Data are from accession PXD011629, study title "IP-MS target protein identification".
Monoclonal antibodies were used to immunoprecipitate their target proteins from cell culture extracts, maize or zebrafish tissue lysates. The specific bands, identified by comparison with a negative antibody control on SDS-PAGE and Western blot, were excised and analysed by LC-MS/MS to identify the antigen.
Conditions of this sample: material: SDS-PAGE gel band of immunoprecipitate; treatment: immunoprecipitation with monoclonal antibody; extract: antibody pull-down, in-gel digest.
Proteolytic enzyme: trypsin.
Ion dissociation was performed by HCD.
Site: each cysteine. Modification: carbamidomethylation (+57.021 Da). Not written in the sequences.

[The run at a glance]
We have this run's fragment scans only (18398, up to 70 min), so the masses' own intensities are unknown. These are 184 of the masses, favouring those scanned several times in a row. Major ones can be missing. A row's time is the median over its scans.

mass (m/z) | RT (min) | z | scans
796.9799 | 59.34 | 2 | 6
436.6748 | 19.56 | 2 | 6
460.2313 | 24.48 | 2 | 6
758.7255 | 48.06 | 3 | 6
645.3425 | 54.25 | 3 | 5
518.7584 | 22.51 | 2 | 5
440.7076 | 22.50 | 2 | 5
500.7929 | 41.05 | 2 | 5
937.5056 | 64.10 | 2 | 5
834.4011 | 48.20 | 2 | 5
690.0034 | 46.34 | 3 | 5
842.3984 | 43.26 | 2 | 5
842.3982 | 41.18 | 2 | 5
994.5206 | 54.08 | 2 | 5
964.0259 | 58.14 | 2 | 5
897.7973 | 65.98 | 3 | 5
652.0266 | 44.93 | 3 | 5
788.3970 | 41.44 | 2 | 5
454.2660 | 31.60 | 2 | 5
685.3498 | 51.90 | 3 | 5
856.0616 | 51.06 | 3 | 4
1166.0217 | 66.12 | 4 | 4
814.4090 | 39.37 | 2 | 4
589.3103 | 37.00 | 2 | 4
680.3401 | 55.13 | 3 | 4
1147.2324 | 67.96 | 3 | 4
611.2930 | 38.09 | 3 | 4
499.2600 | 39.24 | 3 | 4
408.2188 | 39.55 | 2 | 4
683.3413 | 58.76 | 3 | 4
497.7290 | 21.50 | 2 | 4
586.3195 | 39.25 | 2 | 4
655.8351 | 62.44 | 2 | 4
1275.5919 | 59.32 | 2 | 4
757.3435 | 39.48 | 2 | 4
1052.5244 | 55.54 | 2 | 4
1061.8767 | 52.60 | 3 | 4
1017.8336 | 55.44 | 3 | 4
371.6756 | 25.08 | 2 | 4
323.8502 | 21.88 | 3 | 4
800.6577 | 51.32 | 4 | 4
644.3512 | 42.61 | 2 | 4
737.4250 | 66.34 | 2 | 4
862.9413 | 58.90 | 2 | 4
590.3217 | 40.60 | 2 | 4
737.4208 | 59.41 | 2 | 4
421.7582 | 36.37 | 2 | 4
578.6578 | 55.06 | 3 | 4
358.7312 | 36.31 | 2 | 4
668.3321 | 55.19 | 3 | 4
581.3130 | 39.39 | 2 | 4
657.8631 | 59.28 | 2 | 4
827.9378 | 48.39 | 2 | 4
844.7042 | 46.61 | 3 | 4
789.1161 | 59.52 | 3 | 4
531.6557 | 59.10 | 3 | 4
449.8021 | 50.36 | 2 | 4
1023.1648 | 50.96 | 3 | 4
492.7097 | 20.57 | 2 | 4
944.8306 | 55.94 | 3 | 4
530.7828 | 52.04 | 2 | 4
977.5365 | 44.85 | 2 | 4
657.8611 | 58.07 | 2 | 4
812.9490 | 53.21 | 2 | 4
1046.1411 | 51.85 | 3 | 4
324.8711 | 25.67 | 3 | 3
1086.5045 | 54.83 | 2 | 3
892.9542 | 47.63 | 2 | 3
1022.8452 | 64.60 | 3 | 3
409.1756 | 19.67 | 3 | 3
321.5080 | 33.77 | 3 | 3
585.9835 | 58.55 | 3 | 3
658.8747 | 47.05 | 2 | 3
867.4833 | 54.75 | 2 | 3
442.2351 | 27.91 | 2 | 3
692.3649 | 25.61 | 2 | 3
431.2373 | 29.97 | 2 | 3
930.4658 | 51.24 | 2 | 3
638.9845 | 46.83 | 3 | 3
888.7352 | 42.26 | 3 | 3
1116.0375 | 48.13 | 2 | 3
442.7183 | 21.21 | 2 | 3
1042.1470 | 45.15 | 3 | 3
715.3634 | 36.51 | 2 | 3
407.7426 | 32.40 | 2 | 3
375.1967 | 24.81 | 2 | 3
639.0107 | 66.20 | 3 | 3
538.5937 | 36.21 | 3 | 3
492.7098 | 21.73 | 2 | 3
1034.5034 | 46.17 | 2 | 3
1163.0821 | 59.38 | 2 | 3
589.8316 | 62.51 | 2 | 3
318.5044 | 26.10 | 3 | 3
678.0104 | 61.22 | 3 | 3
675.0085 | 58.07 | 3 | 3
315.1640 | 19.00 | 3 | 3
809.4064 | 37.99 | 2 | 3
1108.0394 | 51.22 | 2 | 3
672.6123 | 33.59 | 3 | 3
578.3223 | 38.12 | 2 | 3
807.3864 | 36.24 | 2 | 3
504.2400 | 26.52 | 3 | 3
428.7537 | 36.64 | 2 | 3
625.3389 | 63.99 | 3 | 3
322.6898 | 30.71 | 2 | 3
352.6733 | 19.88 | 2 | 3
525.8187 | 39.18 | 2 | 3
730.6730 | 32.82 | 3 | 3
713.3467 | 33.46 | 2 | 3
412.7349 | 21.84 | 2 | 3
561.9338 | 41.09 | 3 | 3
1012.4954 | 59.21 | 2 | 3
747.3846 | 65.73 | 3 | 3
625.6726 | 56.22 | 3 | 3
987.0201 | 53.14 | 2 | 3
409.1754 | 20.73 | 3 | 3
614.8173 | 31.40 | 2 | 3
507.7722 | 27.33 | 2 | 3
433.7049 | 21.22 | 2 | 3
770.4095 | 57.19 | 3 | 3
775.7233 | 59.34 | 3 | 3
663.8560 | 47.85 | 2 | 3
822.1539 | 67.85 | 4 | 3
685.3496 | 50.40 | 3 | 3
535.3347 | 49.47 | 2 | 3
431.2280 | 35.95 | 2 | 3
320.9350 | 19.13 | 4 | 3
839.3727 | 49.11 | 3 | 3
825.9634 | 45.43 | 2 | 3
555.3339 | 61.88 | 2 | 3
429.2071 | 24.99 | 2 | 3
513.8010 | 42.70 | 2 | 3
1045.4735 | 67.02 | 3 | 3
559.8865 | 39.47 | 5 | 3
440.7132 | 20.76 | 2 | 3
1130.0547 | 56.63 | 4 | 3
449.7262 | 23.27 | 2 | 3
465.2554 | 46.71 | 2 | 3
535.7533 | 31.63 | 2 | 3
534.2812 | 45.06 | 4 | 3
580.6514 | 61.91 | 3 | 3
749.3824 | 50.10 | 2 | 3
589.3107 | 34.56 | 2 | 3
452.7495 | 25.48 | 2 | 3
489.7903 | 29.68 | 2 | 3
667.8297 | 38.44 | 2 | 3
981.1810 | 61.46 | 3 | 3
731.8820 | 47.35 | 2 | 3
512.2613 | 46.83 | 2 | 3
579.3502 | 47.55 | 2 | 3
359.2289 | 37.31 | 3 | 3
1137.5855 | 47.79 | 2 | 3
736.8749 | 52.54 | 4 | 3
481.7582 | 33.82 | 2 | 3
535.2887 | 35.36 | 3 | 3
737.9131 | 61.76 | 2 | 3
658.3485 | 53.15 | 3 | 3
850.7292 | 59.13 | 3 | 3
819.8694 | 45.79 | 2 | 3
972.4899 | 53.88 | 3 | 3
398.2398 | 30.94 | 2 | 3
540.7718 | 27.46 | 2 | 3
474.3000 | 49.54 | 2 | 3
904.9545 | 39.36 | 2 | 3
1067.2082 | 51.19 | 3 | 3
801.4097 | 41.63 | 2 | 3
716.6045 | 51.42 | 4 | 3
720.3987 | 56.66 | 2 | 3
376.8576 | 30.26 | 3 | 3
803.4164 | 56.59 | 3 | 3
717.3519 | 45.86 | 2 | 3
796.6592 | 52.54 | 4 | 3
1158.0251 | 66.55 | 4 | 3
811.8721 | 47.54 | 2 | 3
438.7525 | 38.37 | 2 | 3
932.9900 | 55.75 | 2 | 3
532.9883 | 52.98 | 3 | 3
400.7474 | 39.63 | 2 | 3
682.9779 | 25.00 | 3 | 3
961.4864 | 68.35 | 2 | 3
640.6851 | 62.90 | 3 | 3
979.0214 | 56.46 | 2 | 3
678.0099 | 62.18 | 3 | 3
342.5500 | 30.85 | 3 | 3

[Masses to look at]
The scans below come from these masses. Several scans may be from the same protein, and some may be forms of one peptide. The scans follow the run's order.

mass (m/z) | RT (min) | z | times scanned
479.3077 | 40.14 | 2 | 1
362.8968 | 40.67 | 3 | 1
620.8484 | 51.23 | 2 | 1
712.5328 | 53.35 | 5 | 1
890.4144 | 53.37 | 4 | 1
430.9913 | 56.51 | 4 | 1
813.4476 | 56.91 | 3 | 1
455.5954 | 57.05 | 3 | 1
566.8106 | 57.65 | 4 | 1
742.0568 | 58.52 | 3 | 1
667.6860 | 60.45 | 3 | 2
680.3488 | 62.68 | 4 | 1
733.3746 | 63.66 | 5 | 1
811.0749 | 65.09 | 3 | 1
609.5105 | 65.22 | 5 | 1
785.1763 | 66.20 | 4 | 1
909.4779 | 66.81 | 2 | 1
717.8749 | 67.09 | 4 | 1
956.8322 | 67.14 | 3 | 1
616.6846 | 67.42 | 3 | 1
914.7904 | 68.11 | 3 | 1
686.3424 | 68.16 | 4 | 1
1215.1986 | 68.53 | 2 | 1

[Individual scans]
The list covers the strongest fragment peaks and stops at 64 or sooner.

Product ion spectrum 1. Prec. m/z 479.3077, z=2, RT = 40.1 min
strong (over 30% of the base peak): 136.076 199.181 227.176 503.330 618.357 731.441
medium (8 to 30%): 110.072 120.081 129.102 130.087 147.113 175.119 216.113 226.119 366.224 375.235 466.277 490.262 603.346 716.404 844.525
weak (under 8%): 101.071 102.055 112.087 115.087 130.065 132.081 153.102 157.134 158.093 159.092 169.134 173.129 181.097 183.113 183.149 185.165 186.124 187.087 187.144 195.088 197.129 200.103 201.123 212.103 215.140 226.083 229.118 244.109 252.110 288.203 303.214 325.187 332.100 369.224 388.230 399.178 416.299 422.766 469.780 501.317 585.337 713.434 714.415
Assigned peaks: 147.11 (y(1)), 303.21 (y(2)), 416.30 (y(3)), 503.33 (y(4)), 618.36 (y(5)), 731.44 (y(6)), 366.22 (y(6)²⁺), 844.53 (y(7)), 422.77 (y(7)²⁺), 227.18 (b(2)), 129.10 (y(1)-H2O), 130.09 (y(1)-NH3), 713.43 (y(6)-H2O), 714.42 (y(6)-NH3), 199.18 (a(2)), 173.13 (int. SL-CO), 183.11 (int. SL-H2O), 201.12 (int. SL), 229.12 (int. LD), 112.09 (immonium R-NH3)
Match: LLLDSLRK - 0.99
Protein: Alpha-1,6-mannosyl-glycoprotein 2-beta-N-acetylglucosaminyltransferase (MGAT2, Q10469, Homo sapiens)

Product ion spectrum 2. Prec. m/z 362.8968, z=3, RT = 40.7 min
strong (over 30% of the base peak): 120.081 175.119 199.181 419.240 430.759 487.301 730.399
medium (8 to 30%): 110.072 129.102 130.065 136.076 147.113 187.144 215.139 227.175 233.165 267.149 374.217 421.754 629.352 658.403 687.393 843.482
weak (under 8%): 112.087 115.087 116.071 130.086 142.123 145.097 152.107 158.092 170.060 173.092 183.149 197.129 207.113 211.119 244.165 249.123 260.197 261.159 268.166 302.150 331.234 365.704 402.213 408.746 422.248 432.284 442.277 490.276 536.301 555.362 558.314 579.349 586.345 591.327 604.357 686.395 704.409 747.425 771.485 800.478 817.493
Assigned peaks: 175.12 (y(1)), 419.24 (y(3)), 747.43 (y(6)), 374.22 (y(6)²⁺), 430.76 (y(7)²⁺), 487.30 (y(8)²⁺), 227.18 (b(2)), 158.09 (y(1)-NH3), 402.21 (y(3)-NH3), 558.31 (y(4)-NH3), 629.35 (y(5)-NH3), 730.40 (y(6)-NH3), 365.70 (y(6)-NH3²⁺), 843.48 (y(7)-NH3), 421.75 (y(7)-H2O²⁺), 422.25 (y(7)-NH3²⁺), 199.18 (a(2)), 145.10 (int. TA-CO), 173.09 (int. TA), 187.14 (int. LT-CO), 197.13 (int. LT-H2O), 215.14 (int. LT), 442.28 (int. LTAR), 112.09 (immonium R-NH3), 120.08 (immonium F)
Match: IILTARPFR - 0.85
Protein: Neutral alpha-glucosidase AB (GANAB, Q14697, Homo sapiens)

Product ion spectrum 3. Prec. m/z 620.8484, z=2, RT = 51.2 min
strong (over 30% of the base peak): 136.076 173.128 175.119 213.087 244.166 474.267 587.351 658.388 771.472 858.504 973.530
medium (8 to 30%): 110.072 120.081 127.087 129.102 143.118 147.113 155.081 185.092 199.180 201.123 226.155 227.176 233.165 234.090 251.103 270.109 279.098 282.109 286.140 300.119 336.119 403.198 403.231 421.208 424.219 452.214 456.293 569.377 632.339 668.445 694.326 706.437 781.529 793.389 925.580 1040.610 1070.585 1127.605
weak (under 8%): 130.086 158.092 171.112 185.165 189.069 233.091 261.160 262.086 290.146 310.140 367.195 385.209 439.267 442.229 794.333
Assigned peaks: 175.12 (y(1)), 290.15 (y(2)), 403.23 (y(3)), 474.27 (y(4)), 587.35 (y(5)), 658.39 (y(6)), 771.47 (y(7)), 858.50 (y(8)), 973.53 (y(9)), 1070.59 (y(10)), 1127.61 (y(11)), 171.11 (b(2)), 158.09 (y(1)-NH3), 452.21 (b(5)-H2O), 143.12 (a(2)), 270.11 (int. GPD), 282.11 (int. PDS-H2O), 300.12 (int. PDS)
Match: LGPDSLALALDR - 0.99
Protein: Tubulin polyglutamylase complex subunit 1 (TPGS1, Q6ZTW0, Homo sapiens)

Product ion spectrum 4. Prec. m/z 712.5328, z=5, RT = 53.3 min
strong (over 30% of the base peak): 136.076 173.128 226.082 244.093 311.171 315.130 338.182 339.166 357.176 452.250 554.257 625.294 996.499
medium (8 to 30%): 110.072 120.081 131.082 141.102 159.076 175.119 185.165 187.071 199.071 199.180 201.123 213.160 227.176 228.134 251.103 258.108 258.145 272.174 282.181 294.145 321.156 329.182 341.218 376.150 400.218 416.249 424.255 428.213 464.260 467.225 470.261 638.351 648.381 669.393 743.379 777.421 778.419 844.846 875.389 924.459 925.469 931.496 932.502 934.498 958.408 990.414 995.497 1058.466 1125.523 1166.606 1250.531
Assigned peaks: 175.12 (y(1)), 338.18 (y(2)), 467.23 (y(3)), 554.26 (y(4)), 625.29 (y(5)), 875.39 (y(7)), 990.41 (y(8)), 1250.53 (y(10)), 244.09 (b(2)), 357.18 (b(3)), 470.26 (b(4)), 321.16 (y(2)-NH3), 226.08 (b(2)-H2O), 339.17 (b(3)-H2O), 452.25 (b(4)-H2O), 638.35 (b(6)-H2O), 329.18 (a(3)), 131.08 (int. SA-CO), 159.08 (int. SA), 173.13 (int. SL-CO), 185.17 (int. LV-CO), 187.07 (int. GE), 199.18 (int. IL-CO), 201.12 (int. SL), 213.16 (int. LV), 227.18 (int. IL), 228.13 (int. NI), 251.10 (int. YS), 258.15 (int. SLG), 341.22 (int. NIL), 376.15 (int. PYD), 110.07 (immonium H), 120.08 (immonium F), 136.08 (immonium Y)
Match: ENILVSLGAVGEGFHNYHHSFPYDYSASEYR - 0.90
Protein: Stearoyl-CoA desaturase (SCD, O00767, Homo sapiens)

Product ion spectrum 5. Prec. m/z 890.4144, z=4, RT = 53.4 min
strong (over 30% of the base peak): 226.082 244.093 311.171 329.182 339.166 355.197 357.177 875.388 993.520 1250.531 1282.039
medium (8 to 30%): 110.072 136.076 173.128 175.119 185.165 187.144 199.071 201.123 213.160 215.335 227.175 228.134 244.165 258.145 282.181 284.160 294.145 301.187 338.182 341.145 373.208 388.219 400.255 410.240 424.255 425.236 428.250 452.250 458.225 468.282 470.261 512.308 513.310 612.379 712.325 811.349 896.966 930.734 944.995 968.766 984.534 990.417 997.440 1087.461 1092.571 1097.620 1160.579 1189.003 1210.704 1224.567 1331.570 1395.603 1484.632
The same neutral mass as scan 4, in a different charge state and at about the same time. The peaks in common include scan 4's b(2), b(3), b(4), y(1), y(2), y(7), y(8) and y(10).
Assigned peaks: 175.12 (y(1)), 338.18 (y(2)), 712.33 (y(6)), 875.39 (y(7)), 990.42 (y(8)), 1250.53 (y(10)), 1484.63 (y(12)), 811.35 (y(13)²⁺), 1189.00 (y(19)²⁺), 1282.04 (y(21)²⁺), 1331.57 (y(22)²⁺), 1395.60 (y(24)²⁺), 930.73 (y(24)³⁺), 997.44 (y(26)³⁺), 244.09 (b(2)), 357.18 (b(3)), 470.26 (b(4)), 226.08 (b(2)-H2O), 339.17 (b(3)-H2O), 452.25 (b(4)-H2O), 329.18 (a(3)), 173.13 (int. SL-CO), 185.17 (int. LV-CO), 201.12 (int. SL), 213.16 (int. LV), 227.18 (int. IL), 228.13 (int. NI), 258.15 (int. SLG), 110.07 (immonium H), 136.08 (immonium Y)
Match: ENILVSLGAVGEGFHNYHHSFPYDYSASEYR - 0.99
Protein: Stearoyl-CoA desaturase (SCD, O00767, Homo sapiens)

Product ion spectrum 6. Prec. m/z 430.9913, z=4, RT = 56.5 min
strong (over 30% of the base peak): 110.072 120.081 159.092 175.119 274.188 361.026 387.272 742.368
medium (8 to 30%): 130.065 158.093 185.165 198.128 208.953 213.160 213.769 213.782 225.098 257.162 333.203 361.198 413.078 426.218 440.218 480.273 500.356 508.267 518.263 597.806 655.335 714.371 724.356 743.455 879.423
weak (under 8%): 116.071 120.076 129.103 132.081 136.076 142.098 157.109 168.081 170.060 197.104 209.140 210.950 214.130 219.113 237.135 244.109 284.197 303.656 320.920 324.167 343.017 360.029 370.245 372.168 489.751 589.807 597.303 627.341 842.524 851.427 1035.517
Assigned peaks: 175.12 (y(1)), 274.19 (y(2)), 387.27 (y(3)), 500.36 (y(4)), 743.46 (y(6)), 842.52 (y(7)), 214.13 (b(2)), 361.20 (b(3)), 508.27 (b(4)), 655.34 (b(5)), 742.37 (b(6)), 879.42 (b(7)), 440.22 (b(7)²⁺), 489.75 (b(8)²⁺), 1035.52 (b(9)), 518.26 (b(9)²⁺), 157.11 (y(1)-H2O), 158.09 (y(1)-NH3), 257.16 (y(2)-NH3), 370.25 (y(3)-NH3), 197.10 (b(2)-NH3), 724.36 (b(6)-H2O), 333.20 (a(3)), 480.27 (a(4)), 627.34 (a(5)), 714.37 (a(6)), 851.43 (a(7)), 185.17 (int. LV-CO), 209.14 (int. HV-CO), 213.16 (int. LV), 225.10 (int. SH), 237.14 (int. HV), 244.11 (int. GW), 324.17 (int. SHV), 372.17 (int. FSH), 110.07 (immonium H), 120.08 (immonium F), 159.09 (immonium W)
Match: RGFFFSHVGWLLVR - 0.99
Protein: Stearoyl-CoA desaturase (SCD, O00767, Homo sapiens)

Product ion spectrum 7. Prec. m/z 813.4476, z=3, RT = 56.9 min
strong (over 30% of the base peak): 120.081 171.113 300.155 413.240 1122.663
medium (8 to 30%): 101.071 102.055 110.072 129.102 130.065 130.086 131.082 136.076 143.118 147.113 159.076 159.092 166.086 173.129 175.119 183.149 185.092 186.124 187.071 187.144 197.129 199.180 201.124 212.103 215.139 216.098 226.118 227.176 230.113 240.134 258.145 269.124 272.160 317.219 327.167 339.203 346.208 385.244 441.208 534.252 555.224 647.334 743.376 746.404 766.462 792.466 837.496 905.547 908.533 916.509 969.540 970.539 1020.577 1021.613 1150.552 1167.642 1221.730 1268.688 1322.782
Assigned peaks: 147.11 (y(1)), 317.22 (y(3)), 766.46 (y(7)), 837.50 (y(8)), 908.53 (y(9)), 1021.61 (y(10)), 1122.66 (y(11)), 1221.73 (y(12)), 1322.78 (y(13)), 171.11 (b(2)), 300.16 (b(3)), 413.24 (b(4)), 129.10 (y(1)-H2O), 130.09 (y(1)-NH3), 143.12 (a(2)), 272.16 (a(3)), 385.24 (a(4)), 240.13 (int. GSI-H2O), 258.15 (int. GSI), 101.07 (immonium Q), 102.06 (immonium E), 110.07 (immonium H)
Match: LGEIISMDGSITVTLAAHQAIGLK - 0.99
Protein: Complex I assembly factor ACAD9, mitochondrial (ACAD9, Q9H845, Homo sapiens)
Apparently also in the isolation window: SAAGATFDLSLFVAQK, charge 2, m/z 813.43; its peaks: 159.08 (b(2)), 230.11 (b(3)), 346.21 (y(3)), 792.47 (y(7)), 905.55 (y(8)), 1020.58 (y(9)), 1167.64 (y(10)), 1268.69 (y(11))

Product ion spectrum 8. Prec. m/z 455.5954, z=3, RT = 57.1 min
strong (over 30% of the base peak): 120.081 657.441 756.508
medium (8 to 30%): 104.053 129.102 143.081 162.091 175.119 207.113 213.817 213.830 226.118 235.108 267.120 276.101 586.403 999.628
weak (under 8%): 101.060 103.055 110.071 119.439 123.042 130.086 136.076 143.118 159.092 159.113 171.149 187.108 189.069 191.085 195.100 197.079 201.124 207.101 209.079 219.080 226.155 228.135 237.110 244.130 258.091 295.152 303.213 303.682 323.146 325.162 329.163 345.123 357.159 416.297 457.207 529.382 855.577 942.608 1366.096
Assigned peaks: 175.12 (y(1)), 303.21 (y(2)), 416.30 (y(3)), 529.38 (y(4)), 586.40 (y(5)), 657.44 (y(6)), 756.51 (y(7)), 855.58 (y(8)), 942.61 (y(9)), 999.63 (y(10)), 235.11 (b(2)), 207.11 (a(2)), 159.11 (int. SV-CO), 187.11 (int. SV), 189.07 (int. MG), 191.09 (int. SM-CO), 219.08 (int. SM), 226.12 (int. GSV-H2O), 228.14 (int. VAG), 244.13 (int. GSV), 258.09 (int. SMG-H2O), 276.10 (int. SMG), 104.05 (immonium M), 120.08 (immonium F)
Match: FSMGSVVAGLLKR - 0.99
Protein: Complex I assembly factor ACAD9, mitochondrial (ACAD9, Q9H845, Homo sapiens)

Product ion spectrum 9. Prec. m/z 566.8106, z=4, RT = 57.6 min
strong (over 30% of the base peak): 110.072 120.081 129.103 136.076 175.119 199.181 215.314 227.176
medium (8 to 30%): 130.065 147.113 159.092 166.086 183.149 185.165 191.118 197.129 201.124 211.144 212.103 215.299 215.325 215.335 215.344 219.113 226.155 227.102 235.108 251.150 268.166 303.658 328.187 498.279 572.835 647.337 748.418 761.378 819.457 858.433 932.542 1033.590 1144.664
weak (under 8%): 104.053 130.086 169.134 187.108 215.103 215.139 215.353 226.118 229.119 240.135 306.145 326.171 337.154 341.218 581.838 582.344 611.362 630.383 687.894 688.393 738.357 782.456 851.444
Assigned peaks: 147.11 (y(1)), 647.34 (y(6)), 761.38 (y(7)), 858.43 (y(8)), 251.15 (b(2)), 581.84 (b(9)²⁺), 129.10 (y(1)-H2O), 130.09 (y(1)-NH3), 1144.66 (b(9)-H2O), 572.84 (b(9)-H2O²⁺), 104.05 (immonium M), 110.07 (immonium H), 159.09 (immonium W), 582.34 (b(9)²⁺+i)
Match: LHLRLEWLTLMPNASNLDK - 0.90
Protein: Extended synaptotagmin-2 (ESYT2, A0FGR8, Homo sapiens)
Apparently also in the isolation window: ILVDLLTLAHLHVSR, charge 3, m/z 567.35; its peaks: 175.12 (y(1)), 227.18 (b(2)), 498.28 (y(4)), 611.36 (y(5)), 748.42 (y(6)), 819.46 (y(7)), 932.54 (y(8)), 1033.59 (y(9))

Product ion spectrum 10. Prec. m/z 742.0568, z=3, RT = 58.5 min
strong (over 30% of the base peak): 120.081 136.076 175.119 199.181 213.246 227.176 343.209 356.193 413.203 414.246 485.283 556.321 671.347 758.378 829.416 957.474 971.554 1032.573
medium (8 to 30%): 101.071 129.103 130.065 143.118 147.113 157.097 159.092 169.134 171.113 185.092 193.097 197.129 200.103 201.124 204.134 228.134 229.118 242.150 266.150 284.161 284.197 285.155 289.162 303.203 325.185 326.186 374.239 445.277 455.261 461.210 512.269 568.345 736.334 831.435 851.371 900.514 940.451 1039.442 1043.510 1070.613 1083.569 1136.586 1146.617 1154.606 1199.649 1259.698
Assigned peaks: 175.12 (y(1)), 343.21 (y(3)), 414.25 (y(4)), 485.28 (y(5)), 556.32 (y(6)), 671.35 (y(7)), 758.38 (y(8)), 829.42 (y(9)), 957.47 (y(10)), 157.10 (b(2)), 285.16 (b(3)), 356.19 (b(4)), 455.26 (b(5)), 568.35 (b(6)), 1083.57 (b(11)), 1154.61 (b(12)), 326.19 (y(3)-NH3), 940.45 (y(10)-NH3), 1136.59 (b(12)-H2O), 129.10 (a(2)), 143.12 (int. AV-CO), 171.11 (int. AV), 200.10 (int. QA), 201.12 (int. LD-CO), 229.12 (int. LD), 242.15 (int. LQ), 284.20 (int. AVL), 101.07 (immonium Q)
Match: VGQAVLDTLEGALQASDAAAPAR - 0.99
Protein: Tubulin polyglutamylase complex subunit 1 (TPGS1, Q6ZTW0, Homo sapiens)
Apparently also in the isolation window: SPVEVAQDVLAAVGK, charge 2, m/z 741.91; its peaks: 147.11 (y(1)), 185.09 (b(2)), 204.13 (y(2)), 284.16 (b(3)), 303.20 (y(3)), 374.24 (y(4)), 413.20 (b(4)), 445.28 (y(5)), 512.27 (b(5)), 900.51 (y(9)), 971.55 (y(10))

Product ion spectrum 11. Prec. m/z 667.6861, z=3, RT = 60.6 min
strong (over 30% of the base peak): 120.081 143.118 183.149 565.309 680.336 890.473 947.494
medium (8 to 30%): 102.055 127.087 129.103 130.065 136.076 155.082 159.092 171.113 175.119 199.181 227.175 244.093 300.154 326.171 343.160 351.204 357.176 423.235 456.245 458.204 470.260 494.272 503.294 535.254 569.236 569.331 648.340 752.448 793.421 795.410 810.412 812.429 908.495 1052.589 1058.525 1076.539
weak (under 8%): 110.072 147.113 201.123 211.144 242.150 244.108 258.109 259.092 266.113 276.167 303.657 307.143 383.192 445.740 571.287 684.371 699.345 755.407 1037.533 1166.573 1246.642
Assigned peaks: no ion series assigned
Match: unidentified

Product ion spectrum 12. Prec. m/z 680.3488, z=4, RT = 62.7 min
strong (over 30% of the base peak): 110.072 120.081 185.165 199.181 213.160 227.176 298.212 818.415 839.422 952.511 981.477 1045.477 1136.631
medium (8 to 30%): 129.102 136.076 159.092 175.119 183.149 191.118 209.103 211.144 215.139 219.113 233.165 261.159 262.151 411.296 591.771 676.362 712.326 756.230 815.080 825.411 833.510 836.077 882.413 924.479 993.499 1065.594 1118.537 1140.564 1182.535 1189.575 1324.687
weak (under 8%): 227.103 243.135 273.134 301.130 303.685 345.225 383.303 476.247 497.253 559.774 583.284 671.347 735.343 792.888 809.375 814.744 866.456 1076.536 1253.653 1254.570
Assigned peaks: 175.12 (y(1)), 345.23 (y(3)), 735.34 (y(6)), 882.41 (y(7)), 1045.48 (y(8)), 1182.54 (y(9)), 591.77 (y(9)²⁺), 792.89 (y(13)²⁺), 836.08 (y(21)³⁺), 213.16 (b(2)), 924.48 (b(8)), 671.35 (y(6)-CH4SO), 818.42 (y(7)-CH4SO), 981.48 (y(8)-CH4SO), 1118.54 (y(9)-CH4SO), 559.77 (y(9)-CH4SO²⁺), 1189.58 (y(10)-CH4SO), 185.17 (a(2)), 110.07 (immonium H), 120.08 (immonium F), 136.08 (immonium Y)
Match: VLEARPEEPIAFLAHYFENM(ox)GLR - 0.90
Protein: Tubulin polyglutamylase complex subunit 1 (TPGS1, Q6ZTW0, Homo sapiens)

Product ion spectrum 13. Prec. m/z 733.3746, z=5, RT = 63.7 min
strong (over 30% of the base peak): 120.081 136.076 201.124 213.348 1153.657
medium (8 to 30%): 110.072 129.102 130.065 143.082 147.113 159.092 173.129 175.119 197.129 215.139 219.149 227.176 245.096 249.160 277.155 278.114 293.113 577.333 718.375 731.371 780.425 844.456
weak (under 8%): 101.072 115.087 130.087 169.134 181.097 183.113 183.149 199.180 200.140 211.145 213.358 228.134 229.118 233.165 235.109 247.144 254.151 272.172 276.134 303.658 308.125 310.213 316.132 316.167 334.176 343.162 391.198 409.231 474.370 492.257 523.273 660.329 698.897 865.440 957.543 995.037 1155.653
Assigned peaks: 175.12 (y(1)), 409.23 (y(3)), 523.27 (y(4)), 660.33 (y(5)), 731.37 (y(6)), 844.46 (y(7)), 957.54 (y(8)), 1153.66 (y(10)), 577.33 (y(10)²⁺), 698.90 (y(13)²⁺), 780.43 (y(14)²⁺), 277.16 (b(2)), 391.20 (b(3)), 718.38 (b(6)), 865.44 (b(7)), 249.16 (a(2)), 169.13 (int. VP-CO), 197.13 (int. VP), 199.18 (int. LL-CO), 200.14 (int. NL-CO), 201.12 (int. LD-CO), 219.15 (int. VF-CO), 227.18 (int. LL), 228.13 (int. NL), 229.12 (int. LD), 245.10 (int. PM(ox)), 247.14 (int. VF), 276.13 (int. FQ), 278.11 (int. YN), 293.11 (int. YE), 308.13 (int. YGS), 310.21 (int. PVL), 316.13 (int. PM(ox)A), 334.18 (int. LYG), 343.16 (int. NLD), 101.07 (immonium Q), 110.07 (immonium H), 120.08 (immonium F), 136.08 (immonium Y)
Match: LYNLDVFQYELYNPM(ox)ALYGSVPVLLAHNPHR - 0.90
Protein: Neutral alpha-glucosidase AB (GANAB, Q14697, Homo sapiens)

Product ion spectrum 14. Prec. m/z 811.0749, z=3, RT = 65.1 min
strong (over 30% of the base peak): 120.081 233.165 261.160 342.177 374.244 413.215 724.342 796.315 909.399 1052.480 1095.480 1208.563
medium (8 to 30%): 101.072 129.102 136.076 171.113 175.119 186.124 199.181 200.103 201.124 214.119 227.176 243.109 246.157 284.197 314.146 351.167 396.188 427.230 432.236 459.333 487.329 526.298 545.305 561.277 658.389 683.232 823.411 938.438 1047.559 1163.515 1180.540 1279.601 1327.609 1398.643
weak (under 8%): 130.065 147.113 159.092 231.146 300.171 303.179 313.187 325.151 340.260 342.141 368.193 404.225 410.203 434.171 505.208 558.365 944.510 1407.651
Assigned peaks: 175.12 (y(1)), 246.16 (y(2)), 432.24 (y(3)), 561.28 (y(4)), 724.34 (y(5)), 823.41 (y(6)), 938.44 (y(7)), 1052.48 (y(8)), 1180.54 (y(9)), 1327.61 (y(10)), 1398.64 (y(11)), 261.16 (b(2)), 374.24 (b(3)), 487.33 (b(4)), 1163.52 (y(9)-NH3), 233.17 (a(2)), 459.33 (a(4)), 199.18 (int. LI-CO), 227.18 (int. LI), 243.11 (int. QN), 340.26 (int. LII), 434.17 (int. ANTM(ox)), 505.21 (int. FQND), 101.07 (immonium Q), 120.08 (immonium F), 136.08 (immonium Y), 159.09 (immonium W)
Match: LFLIIANTM(ox)AFQNDVYEWAR - 0.99
Protein: Stearoyl-CoA desaturase (SCD, O00767, Homo sapiens)
Apparently also in the isolation window: IGLFGGAGVGKTVLIM(ox)ELINNVAK, charge 3, m/z 810.80; its peaks: 147.11 (y(1)), 171.11 (b(2)), 284.20 (b(3)), 545.31 (b(6)), 658.39 (y(6)), 1047.56 (y(9))

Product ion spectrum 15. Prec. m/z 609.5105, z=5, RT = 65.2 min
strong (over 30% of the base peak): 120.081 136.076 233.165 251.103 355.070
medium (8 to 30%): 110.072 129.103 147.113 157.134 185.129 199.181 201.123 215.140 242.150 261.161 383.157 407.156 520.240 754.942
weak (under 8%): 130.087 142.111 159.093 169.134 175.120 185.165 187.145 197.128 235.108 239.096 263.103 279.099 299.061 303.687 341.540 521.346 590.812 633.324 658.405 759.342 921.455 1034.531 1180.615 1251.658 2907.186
Assigned peaks: 147.11 (y(1)), 521.35 (y(4)), 658.41 (y(5)), 1180.62 (y(9)), 590.81 (y(9)²⁺), 1251.66 (y(10)), 279.10 (b(2)), 407.16 (b(4)), 520.24 (b(5)), 633.32 (b(6)), 129.10 (y(1)-H2O), 130.09 (y(1)-NH3), 251.10 (a(2)), 157.13 (int. LA-CO), 185.13 (int. LA), 233.17 (int. LF-CO), 235.11 (int. YA), 242.15 (int. AGL), 261.16 (int. LF), 263.10 (int. DF), 759.34 (int. PDFYHV), 110.07 (immonium H), 120.08 (immonium F), 136.08 (immonium Y)
Match: DYAGLILFLEEDHYLAPDFYHVFKK - 0.90
Protein: Alpha-1,6-mannosyl-glycoprotein 2-beta-N-acetylglucosaminyltransferase (MGAT2, Q10469, Homo sapiens)

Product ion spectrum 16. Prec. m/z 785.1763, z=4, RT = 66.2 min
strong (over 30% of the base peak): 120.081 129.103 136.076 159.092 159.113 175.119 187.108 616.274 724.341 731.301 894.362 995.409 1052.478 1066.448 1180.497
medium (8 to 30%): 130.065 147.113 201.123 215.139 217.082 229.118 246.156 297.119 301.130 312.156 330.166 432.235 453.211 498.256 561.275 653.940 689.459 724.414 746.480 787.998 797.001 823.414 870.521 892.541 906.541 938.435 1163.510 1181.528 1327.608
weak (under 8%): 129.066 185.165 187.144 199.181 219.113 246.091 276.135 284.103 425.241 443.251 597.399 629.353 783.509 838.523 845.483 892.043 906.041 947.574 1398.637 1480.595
Against scan 14, the neutral mass is about 706.47 Da heavier. Shared peaks include scan 14's y(3), y(4), y(5), y(6), y(7), y(8), y(10) and y(11).
Assigned peaks: 175.12 (y(1)), 246.16 (y(2)), 432.24 (y(3)), 561.28 (y(4)), 724.34 (y(5)), 823.41 (y(6)), 938.44 (y(7)), 1052.48 (y(8)), 1327.61 (y(10)), 1398.64 (y(11)), 597.40 (b(10)²⁺), 653.94 (b(11)²⁺), 689.46 (b(12)²⁺), 746.48 (b(13)²⁺), 797.00 (b(14)²⁺), 870.52 (b(15)²⁺), 906.04 (b(16)²⁺), 1163.51 (y(9)-NH3), 788.00 (b(14)-H2O²⁺), 219.11 (int. AF), 276.14 (int. FQ), 120.08 (immonium F), 136.08 (immonium Y), 159.09 (immonium W)
Match: ARLPLRLFLIIANTM(ox)AFQNDVYEWAR - 0.99
Protein: Stearoyl-CoA desaturase (SCD, O00767, Homo sapiens)

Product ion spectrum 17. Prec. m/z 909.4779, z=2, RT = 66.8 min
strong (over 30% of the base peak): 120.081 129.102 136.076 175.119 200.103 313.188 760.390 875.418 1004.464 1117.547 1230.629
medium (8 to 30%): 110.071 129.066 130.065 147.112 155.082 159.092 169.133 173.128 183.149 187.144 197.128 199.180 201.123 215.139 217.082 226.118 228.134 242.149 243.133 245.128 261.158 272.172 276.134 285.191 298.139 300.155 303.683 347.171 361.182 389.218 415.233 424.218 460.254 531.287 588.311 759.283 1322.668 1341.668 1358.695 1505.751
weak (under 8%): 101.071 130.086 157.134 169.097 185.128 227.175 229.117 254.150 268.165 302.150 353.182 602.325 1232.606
Assigned peaks: 175.12 (y(1)), 361.18 (y(3)), 531.29 (y(5)), 602.33 (y(6)), 760.39 (y(8)), 875.42 (y(9)), 1004.46 (y(10)), 1117.55 (y(11)), 1230.63 (y(12)), 1505.75 (y(14)), 129.07 (b(2)), 200.10 (b(3)), 313.19 (b(4)), 460.25 (b(5)), 588.31 (b(6)), 1358.70 (b(14)), 1341.67 (b(14)-NH3), 101.07 (a(2)), 285.19 (a(4)), 157.13 (int. AL-CO), 185.13 (int. AL), 199.18 (int. LL-CO), 215.14 (int. LE-CO), 227.18 (int. LL), 242.15 (int. QL), 243.13 (int. LE), 261.16 (int. LF), 276.13 (int. FQ), 389.22 (int. LFQ), 120.08 (immonium F)
Match: AGALFQLLEDSAAAVADR - 0.90
Protein: Tubulin polyglutamylase complex subunit 1 (TPGS1, Q6ZTW0, Homo sapiens)

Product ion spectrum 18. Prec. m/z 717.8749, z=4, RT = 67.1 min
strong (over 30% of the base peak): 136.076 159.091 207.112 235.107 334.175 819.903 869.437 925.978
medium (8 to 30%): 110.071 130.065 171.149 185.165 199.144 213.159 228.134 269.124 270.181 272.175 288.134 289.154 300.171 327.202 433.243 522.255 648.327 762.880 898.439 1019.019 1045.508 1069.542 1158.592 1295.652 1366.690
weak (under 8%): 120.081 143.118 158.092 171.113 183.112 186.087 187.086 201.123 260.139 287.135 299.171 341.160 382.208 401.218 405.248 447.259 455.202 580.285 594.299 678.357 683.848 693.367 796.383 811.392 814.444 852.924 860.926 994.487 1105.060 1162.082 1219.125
Assigned peaks: 522.26 (y(4)), 678.36 (y(5)), 898.44 (y(7)), 1045.51 (y(8)), 1158.59 (y(9)), 1295.65 (y(10)), 648.33 (y(10)²⁺), 1366.69 (y(11)), 683.85 (y(11)²⁺), 762.88 (y(13)²⁺), 819.90 (y(14)²⁺), 869.44 (y(15)²⁺), 925.98 (y(16)²⁺), 1019.02 (y(17)²⁺), 1069.54 (y(18)²⁺), 1105.06 (y(19)²⁺), 1162.08 (y(20)²⁺), 235.11 (b(2)), 334.18 (b(3)), 433.24 (b(4)), 811.39 (y(14)-NH3²⁺), 860.93 (y(15)-NH3²⁺), 814.44 (b(8)-H2O), 207.11 (a(2)), 405.25 (a(4)), 143.12 (int. AV-CO), 158.09 (int. NA-CO), 171.11 (int. AV), 171.15 (int. VV-CO), 185.17 (int. VL-CO), 186.09 (int. NA), 199.14 (int. VV), 213.16 (int. VL), 228.13 (int. LN), 260.14 (int. TW-CO), 269.12 (int. NAT-H2O), 270.18 (int. AVV), 272.18 (int. WL-CO), 287.14 (int. NAT), 288.13 (int. TW), 299.17 (int. LNA), 300.17 (int. WL), 327.20 (int. VLN), 401.22 (int. TWL), 580.29 (int. YRPY), 110.07 (immonium H), 120.08 (immonium F), 136.08 (immonium Y), 159.09 (immonium W)
Match: YAVVLNATWLVNSAAHLFGYRPYDK - 0.99
Protein: Stearoyl-CoA desaturase (SCD, O00767, Homo sapiens)

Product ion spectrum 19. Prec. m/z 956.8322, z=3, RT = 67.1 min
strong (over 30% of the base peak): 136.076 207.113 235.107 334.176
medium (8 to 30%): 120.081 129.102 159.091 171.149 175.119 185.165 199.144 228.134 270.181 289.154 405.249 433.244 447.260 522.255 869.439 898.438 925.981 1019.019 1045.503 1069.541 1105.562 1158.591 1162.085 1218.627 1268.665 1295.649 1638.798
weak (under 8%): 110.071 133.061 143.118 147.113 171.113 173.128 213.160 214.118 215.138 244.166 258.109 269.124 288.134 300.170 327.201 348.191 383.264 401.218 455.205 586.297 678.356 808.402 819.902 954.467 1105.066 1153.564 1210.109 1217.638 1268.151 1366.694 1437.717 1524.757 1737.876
The same neutral mass as scan 18, at another charge and at about the same time. The peaks in common include scan 18's y(11), y(14)²⁺, y(15)²⁺, y(16)²⁺, y(17)²⁺, y(18)²⁺, y(19)²⁺ and y(20)²⁺.
Assigned peaks: 147.11 (y(1)), 522.26 (y(4)), 678.36 (y(5)), 898.44 (y(7)), 1045.50 (y(8)), 1158.59 (y(9)), 1295.65 (y(10)), 1366.69 (y(11)), 1437.72 (y(12)), 1524.76 (y(13)), 1638.80 (y(14)), 819.90 (y(14)²⁺), 1737.88 (y(15)), 869.44 (y(15)²⁺), 925.98 (y(16)²⁺), 1019.02 (y(17)²⁺), 1069.54 (y(18)²⁺), 1105.07 (y(19)²⁺), 1162.09 (y(20)²⁺), 1218.63 (y(21)²⁺), 1268.15 (y(22)²⁺), 235.11 (b(2)), 334.18 (b(3)), 433.24 (b(4)), 129.10 (y(1)-H2O), 1153.56 (y(20)-NH3²⁺), 1210.11 (y(21)-NH3²⁺), 207.11 (a(2)), 405.25 (a(4)), 143.12 (int. AV-CO), 171.11 (int. AV), 171.15 (int. VV-CO), 185.17 (int. VL-CO), 199.14 (int. VV), 213.16 (int. VL), 214.12 (int. VN), 228.13 (int. LN), 270.18 (int. AVV), 288.13 (int. TW), 300.17 (int. WL), 327.20 (int. VLN), 383.26 (int. AVVL), 401.22 (int. TWL), 110.07 (immonium H), 120.08 (immonium F), 136.08 (immonium Y), 159.09 (immonium W), 1105.56 (y(19)²⁺+i)
Match: YAVVLNATWLVNSAAHLFGYRPYDK - 0.99
Protein: Stearoyl-CoA desaturase (SCD, O00767, Homo sapiens)

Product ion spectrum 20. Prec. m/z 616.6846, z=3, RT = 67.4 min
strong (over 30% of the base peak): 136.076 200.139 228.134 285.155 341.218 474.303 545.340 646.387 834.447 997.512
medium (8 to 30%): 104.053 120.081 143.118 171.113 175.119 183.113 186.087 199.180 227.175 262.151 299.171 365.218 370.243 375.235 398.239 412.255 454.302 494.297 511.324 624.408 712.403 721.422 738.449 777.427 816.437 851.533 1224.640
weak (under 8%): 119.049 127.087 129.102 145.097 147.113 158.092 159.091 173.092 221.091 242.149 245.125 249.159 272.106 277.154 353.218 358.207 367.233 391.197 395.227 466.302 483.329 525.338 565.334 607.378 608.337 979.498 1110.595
Assigned peaks: 175.12 (y(1)), 262.15 (y(2)), 375.24 (y(3)), 474.30 (y(4)), 545.34 (y(5)), 646.39 (y(6)), 777.43 (y(7)), 834.45 (y(8)), 997.51 (y(9)), 1110.60 (y(10)), 1224.64 (y(11)), 171.11 (b(2)), 285.16 (b(3)), 398.24 (b(4)), 511.32 (b(5)), 624.41 (b(6)), 738.45 (b(7)), 851.53 (b(8)), 158.09 (y(1)-NH3), 245.13 (y(2)-NH3), 358.21 (y(3)-NH3), 816.44 (y(8)-H2O), 979.50 (y(9)-H2O), 494.30 (b(5)-NH3), 607.38 (b(6)-NH3), 721.42 (b(7)-NH3), 143.12 (a(2)), 370.24 (a(4)), 483.33 (a(5)), 145.10 (int. TA-CO), 173.09 (int. TA), 186.09 (int. AN), 199.18 (int. IL-CO), 200.14 (int. NI-CO), 221.09 (int. YG), 227.18 (int. IL), 228.13 (int. NI), 249.16 (int. LY-CO), 277.15 (int. LY), 299.17 (int. ANI), 341.22 (int. NIL), 391.20 (int. NLY), 412.26 (int. ANIL), 454.30 (int. NILI), 104.05 (immonium M), 136.08 (immonium Y)
Match: VANILINLYGMTAVLSR - 0.99
Protein: Complex I assembly factor ACAD9, mitochondrial (ACAD9, Q9H845, Homo sapiens)

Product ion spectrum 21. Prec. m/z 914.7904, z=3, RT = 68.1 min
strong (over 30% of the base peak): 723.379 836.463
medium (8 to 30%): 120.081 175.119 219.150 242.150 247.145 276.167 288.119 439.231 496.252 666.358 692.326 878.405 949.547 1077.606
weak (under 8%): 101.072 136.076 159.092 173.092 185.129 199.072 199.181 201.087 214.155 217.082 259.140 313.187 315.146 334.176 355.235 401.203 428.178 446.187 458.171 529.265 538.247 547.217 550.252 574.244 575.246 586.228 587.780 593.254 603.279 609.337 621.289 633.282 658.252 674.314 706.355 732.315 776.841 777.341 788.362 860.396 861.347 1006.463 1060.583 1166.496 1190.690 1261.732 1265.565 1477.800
Assigned peaks: 175.12 (y(1)), 276.17 (y(2)), 439.23 (y(3)), 496.25 (y(4)), 609.34 (y(5)), 666.36 (y(6)), 723.38 (y(7)), 836.46 (y(8)), 949.55 (y(9)), 1077.61 (y(10)), 1190.69 (y(11)), 1261.73 (y(12)), 1477.80 (y(14)), 247.15 (b(2)), 334.18 (b(3)), 550.25 (b(5)), 621.29 (b(6)), 692.33 (b(7)), 878.41 (b(8)), 1006.46 (b(9)), 1166.50 (b(10)), 1265.57 (b(11)), 259.14 (y(2)-NH3), 706.36 (y(7)-NH3), 1060.58 (y(10)-NH3), 603.28 (b(6)-H2O), 674.31 (b(7)-H2O), 860.40 (b(8)-H2O), 219.15 (a(2)), 173.09 (int. EA-CO), 185.13 (int. AL), 199.07 (int. SE-H2O), 201.09 (int. EA), 214.16 (int. LQ-CO), 217.08 (int. SE), 242.15 (int. LQ), 288.12 (int. SEA), 313.19 (int. ALQ), 315.15 (int. WQ), 355.24 (int. LQI), 401.20 (int. SEAL), 574.24 (int. WQCV), 101.07 (immonium Q), 120.08 (immonium F), 136.08 (immonium Y), 159.09 (immonium W)
Match: VFSSEAAWQCVSEALQILGGLGYTR - 0.99
Protein: Complex I assembly factor ACAD9, mitochondrial (ACAD9, Q9H845, Homo sapiens)

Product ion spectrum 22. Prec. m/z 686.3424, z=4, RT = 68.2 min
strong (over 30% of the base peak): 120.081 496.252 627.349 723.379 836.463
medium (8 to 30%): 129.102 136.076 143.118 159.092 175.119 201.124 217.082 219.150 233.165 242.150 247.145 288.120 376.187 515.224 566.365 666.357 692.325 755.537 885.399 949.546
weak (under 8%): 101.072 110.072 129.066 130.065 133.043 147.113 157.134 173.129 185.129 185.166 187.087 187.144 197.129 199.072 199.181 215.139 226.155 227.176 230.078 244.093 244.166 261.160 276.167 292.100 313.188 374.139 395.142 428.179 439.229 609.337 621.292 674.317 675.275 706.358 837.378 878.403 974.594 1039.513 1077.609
The same neutral mass as scan 21, at another charge and at about the same time. Recurring here: scan 21's y(3), y(4), y(5), y(6), y(7), y(8), y(9) and y(10).
Assigned peaks: 175.12 (y(1)), 276.17 (y(2)), 439.23 (y(3)), 496.25 (y(4)), 609.34 (y(5)), 666.36 (y(6)), 723.38 (y(7)), 836.46 (y(8)), 949.55 (y(9)), 1077.61 (y(10)), 247.15 (b(2)), 621.29 (b(6)), 692.33 (b(7)), 878.40 (b(8)), 706.36 (y(7)-NH3), 674.32 (b(7)-H2O), 219.15 (a(2)), 157.13 (int. AL-CO), 185.13 (int. AL), 199.07 (int. SE-H2O), 199.18 (int. IL-CO), 217.08 (int. SE), 227.18 (int. IL), 242.15 (int. LQ), 288.12 (int. SEA), 313.19 (int. ALQ), 101.07 (immonium Q), 120.08 (immonium F), 133.04 (immonium C(cam)), 136.08 (immonium Y), 159.09 (immonium W)
Match: VFSSEAAWQCVSEALQILGGLGYTR - 0.99
Protein: Complex I assembly factor ACAD9, mitochondrial (ACAD9, Q9H845, Homo sapiens)

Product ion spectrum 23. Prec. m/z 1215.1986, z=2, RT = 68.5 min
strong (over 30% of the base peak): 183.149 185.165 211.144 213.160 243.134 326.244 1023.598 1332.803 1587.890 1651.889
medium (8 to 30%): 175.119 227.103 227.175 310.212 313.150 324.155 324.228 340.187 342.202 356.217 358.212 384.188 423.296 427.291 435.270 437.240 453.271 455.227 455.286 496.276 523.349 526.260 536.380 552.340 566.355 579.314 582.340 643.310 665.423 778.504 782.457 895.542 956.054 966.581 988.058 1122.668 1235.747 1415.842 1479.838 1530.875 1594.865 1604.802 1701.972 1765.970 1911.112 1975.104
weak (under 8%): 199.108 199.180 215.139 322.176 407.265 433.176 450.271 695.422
Assigned peaks: 175.12 (y(1)), 435.27 (y(3)), 582.34 (y(4)), 695.42 (y(5)), 782.46 (y(6)), 895.54 (y(7)), 966.58 (y(8)), 1023.60 (y(9)), 1122.67 (y(10)), 1235.75 (y(11)), 1332.80 (y(12)), 1479.84 (y(13)), 1594.87 (y(14)), 1651.89 (y(15)), 1975.10 (y(18)), 988.06 (y(18)²⁺), 213.16 (b(2)), 326.24 (b(3)), 455.29 (b(4)), 552.34 (b(5)), 665.42 (b(6)), 778.50 (b(7)), 1415.84 (y(13)-CH4SO), 1530.88 (y(14)-CH4SO), 1587.89 (y(15)-CH4SO), 1911.11 (y(18)-CH4SO), 956.05 (y(18)-CH4SO²⁺), 185.17 (a(2)), 427.29 (a(4)), 183.15 (int. PL-CO), 199.11 (int. EP-CO), 199.18 (int. IL-CO), 211.14 (int. PL), 215.14 (int. LE-CO), 227.10 (int. EP), 227.18 (int. IL), 243.13 (int. LE), 310.21 (int. PLV), 322.18 (int. LEP-H2O), 324.23 (int. PLI), 340.19 (int. LEP), 356.22 (int. ILE), 433.18 (int. IGDM(ox)), 453.27 (int. ILEP), 496.28 (int. PLIGD), 643.31 (int. PLIGDM(ox))
Match: VILEPLIGDM(ox)PLVGALSIFFLR - 0.99
Protein: Extended synaptotagmin-2 (ESYT2, A0FGR8, Homo sapiens)

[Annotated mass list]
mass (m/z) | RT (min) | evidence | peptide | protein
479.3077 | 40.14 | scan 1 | LLLDSLRK | MGAT2
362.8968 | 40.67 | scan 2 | IILTARPFR | GANAB
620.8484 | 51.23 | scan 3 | LGPDSLALALDR | TPGS1
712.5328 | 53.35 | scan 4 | ENILVSLGAVGEGFHNYHHSFPYDYSASEYR | SCD
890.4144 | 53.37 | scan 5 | ENILVSLGAVGEGFHNYHHSFPYDYSASEYR | SCD
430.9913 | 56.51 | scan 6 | RGFFFSHVGWLLVR | SCD
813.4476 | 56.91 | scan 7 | LGEIISMDGSITVTLAAHQAIGLK | ACAD9
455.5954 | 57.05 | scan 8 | FSMGSVVAGLLKR | ACAD9
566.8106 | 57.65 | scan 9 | LHLRLEWLTLMPNASNLDK | ESYT2
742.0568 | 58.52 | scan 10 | VGQAVLDTLEGALQASDAAAPAR | TPGS1
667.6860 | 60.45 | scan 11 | not assigned | -
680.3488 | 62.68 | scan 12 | VLEARPEEPIAFLAHYFENM(ox)GLR | TPGS1
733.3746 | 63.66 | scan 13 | LYNLDVFQYELYNPM(ox)ALYGSVPVLLAHNPHR | GANAB
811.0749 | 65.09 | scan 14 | LFLIIANTM(ox)AFQNDVYEWAR | SCD
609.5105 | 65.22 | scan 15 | DYAGLILFLEEDHYLAPDFYHVFKK | MGAT2
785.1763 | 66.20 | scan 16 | ARLPLRLFLIIANTM(ox)AFQNDVYEWAR | SCD
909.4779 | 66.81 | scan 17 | AGALFQLLEDSAAAVADR | TPGS1
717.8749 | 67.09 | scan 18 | YAVVLNATWLVNSAAHLFGYRPYDK | SCD
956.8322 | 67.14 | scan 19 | YAVVLNATWLVNSAAHLFGYRPYDK | SCD
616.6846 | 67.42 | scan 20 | VANILINLYGMTAVLSR | ACAD9
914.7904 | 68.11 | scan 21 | VFSSEAAWQCVSEALQILGGLGYTR | ACAD9
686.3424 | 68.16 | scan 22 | VFSSEAAWQCVSEALQILGGLGYTR | ACAD9
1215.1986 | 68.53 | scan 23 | VILEPLIGDM(ox)PLVGALSIFFLR | ESYT2

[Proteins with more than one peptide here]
- Scans 1 and 15: 2 peptides of Alpha-1,6-mannosyl-glycoprotein 2-beta-N-acetylglucosaminyltransferase (MGAT2, Q10469, Homo sapiens). These scans cover residues 133-140 and 250-274 of its 447 residues.
- Scans 2 and 13: 2 peptides of Neutral alpha-glucosidase AB (GANAB, Q14697, Homo sapiens). These scans cover residues 149-157 and 279-309 of its 944 residues.
- Scans 3, 10, 12 and 17: 4 peptides of Tubulin polyglutamylase complex subunit 1 (TPGS1, Q6ZTW0, Homo sapiens). These scans cover residues 55-77, 198-215, 217-239 and 247-258 of its 290 residues.
- Scans 4, 5, 6, 14, 16, 18 and 19: 5 peptides of Stearoyl-CoA desaturase (SCD, O00767, Homo sapiens). These scans cover residues 130-155, 175-188, 254-278 and 284-314 of its 359 residues.
- Scans 7, 8, 20, 21 and 22: 4 peptides of Complex I assembly factor ACAD9, mitochondrial (ACAD9, Q9H845, Homo sapiens). These scans cover residues 128-151, 305-317, 384-408 and 533-549 of its 621 residues.
- Scans 9 and 23: 2 peptides of Extended synaptotagmin-2 (ESYT2, A0FGR8, Homo sapiens). These scans cover residues 302-323 and 499-517 of its 921 residues.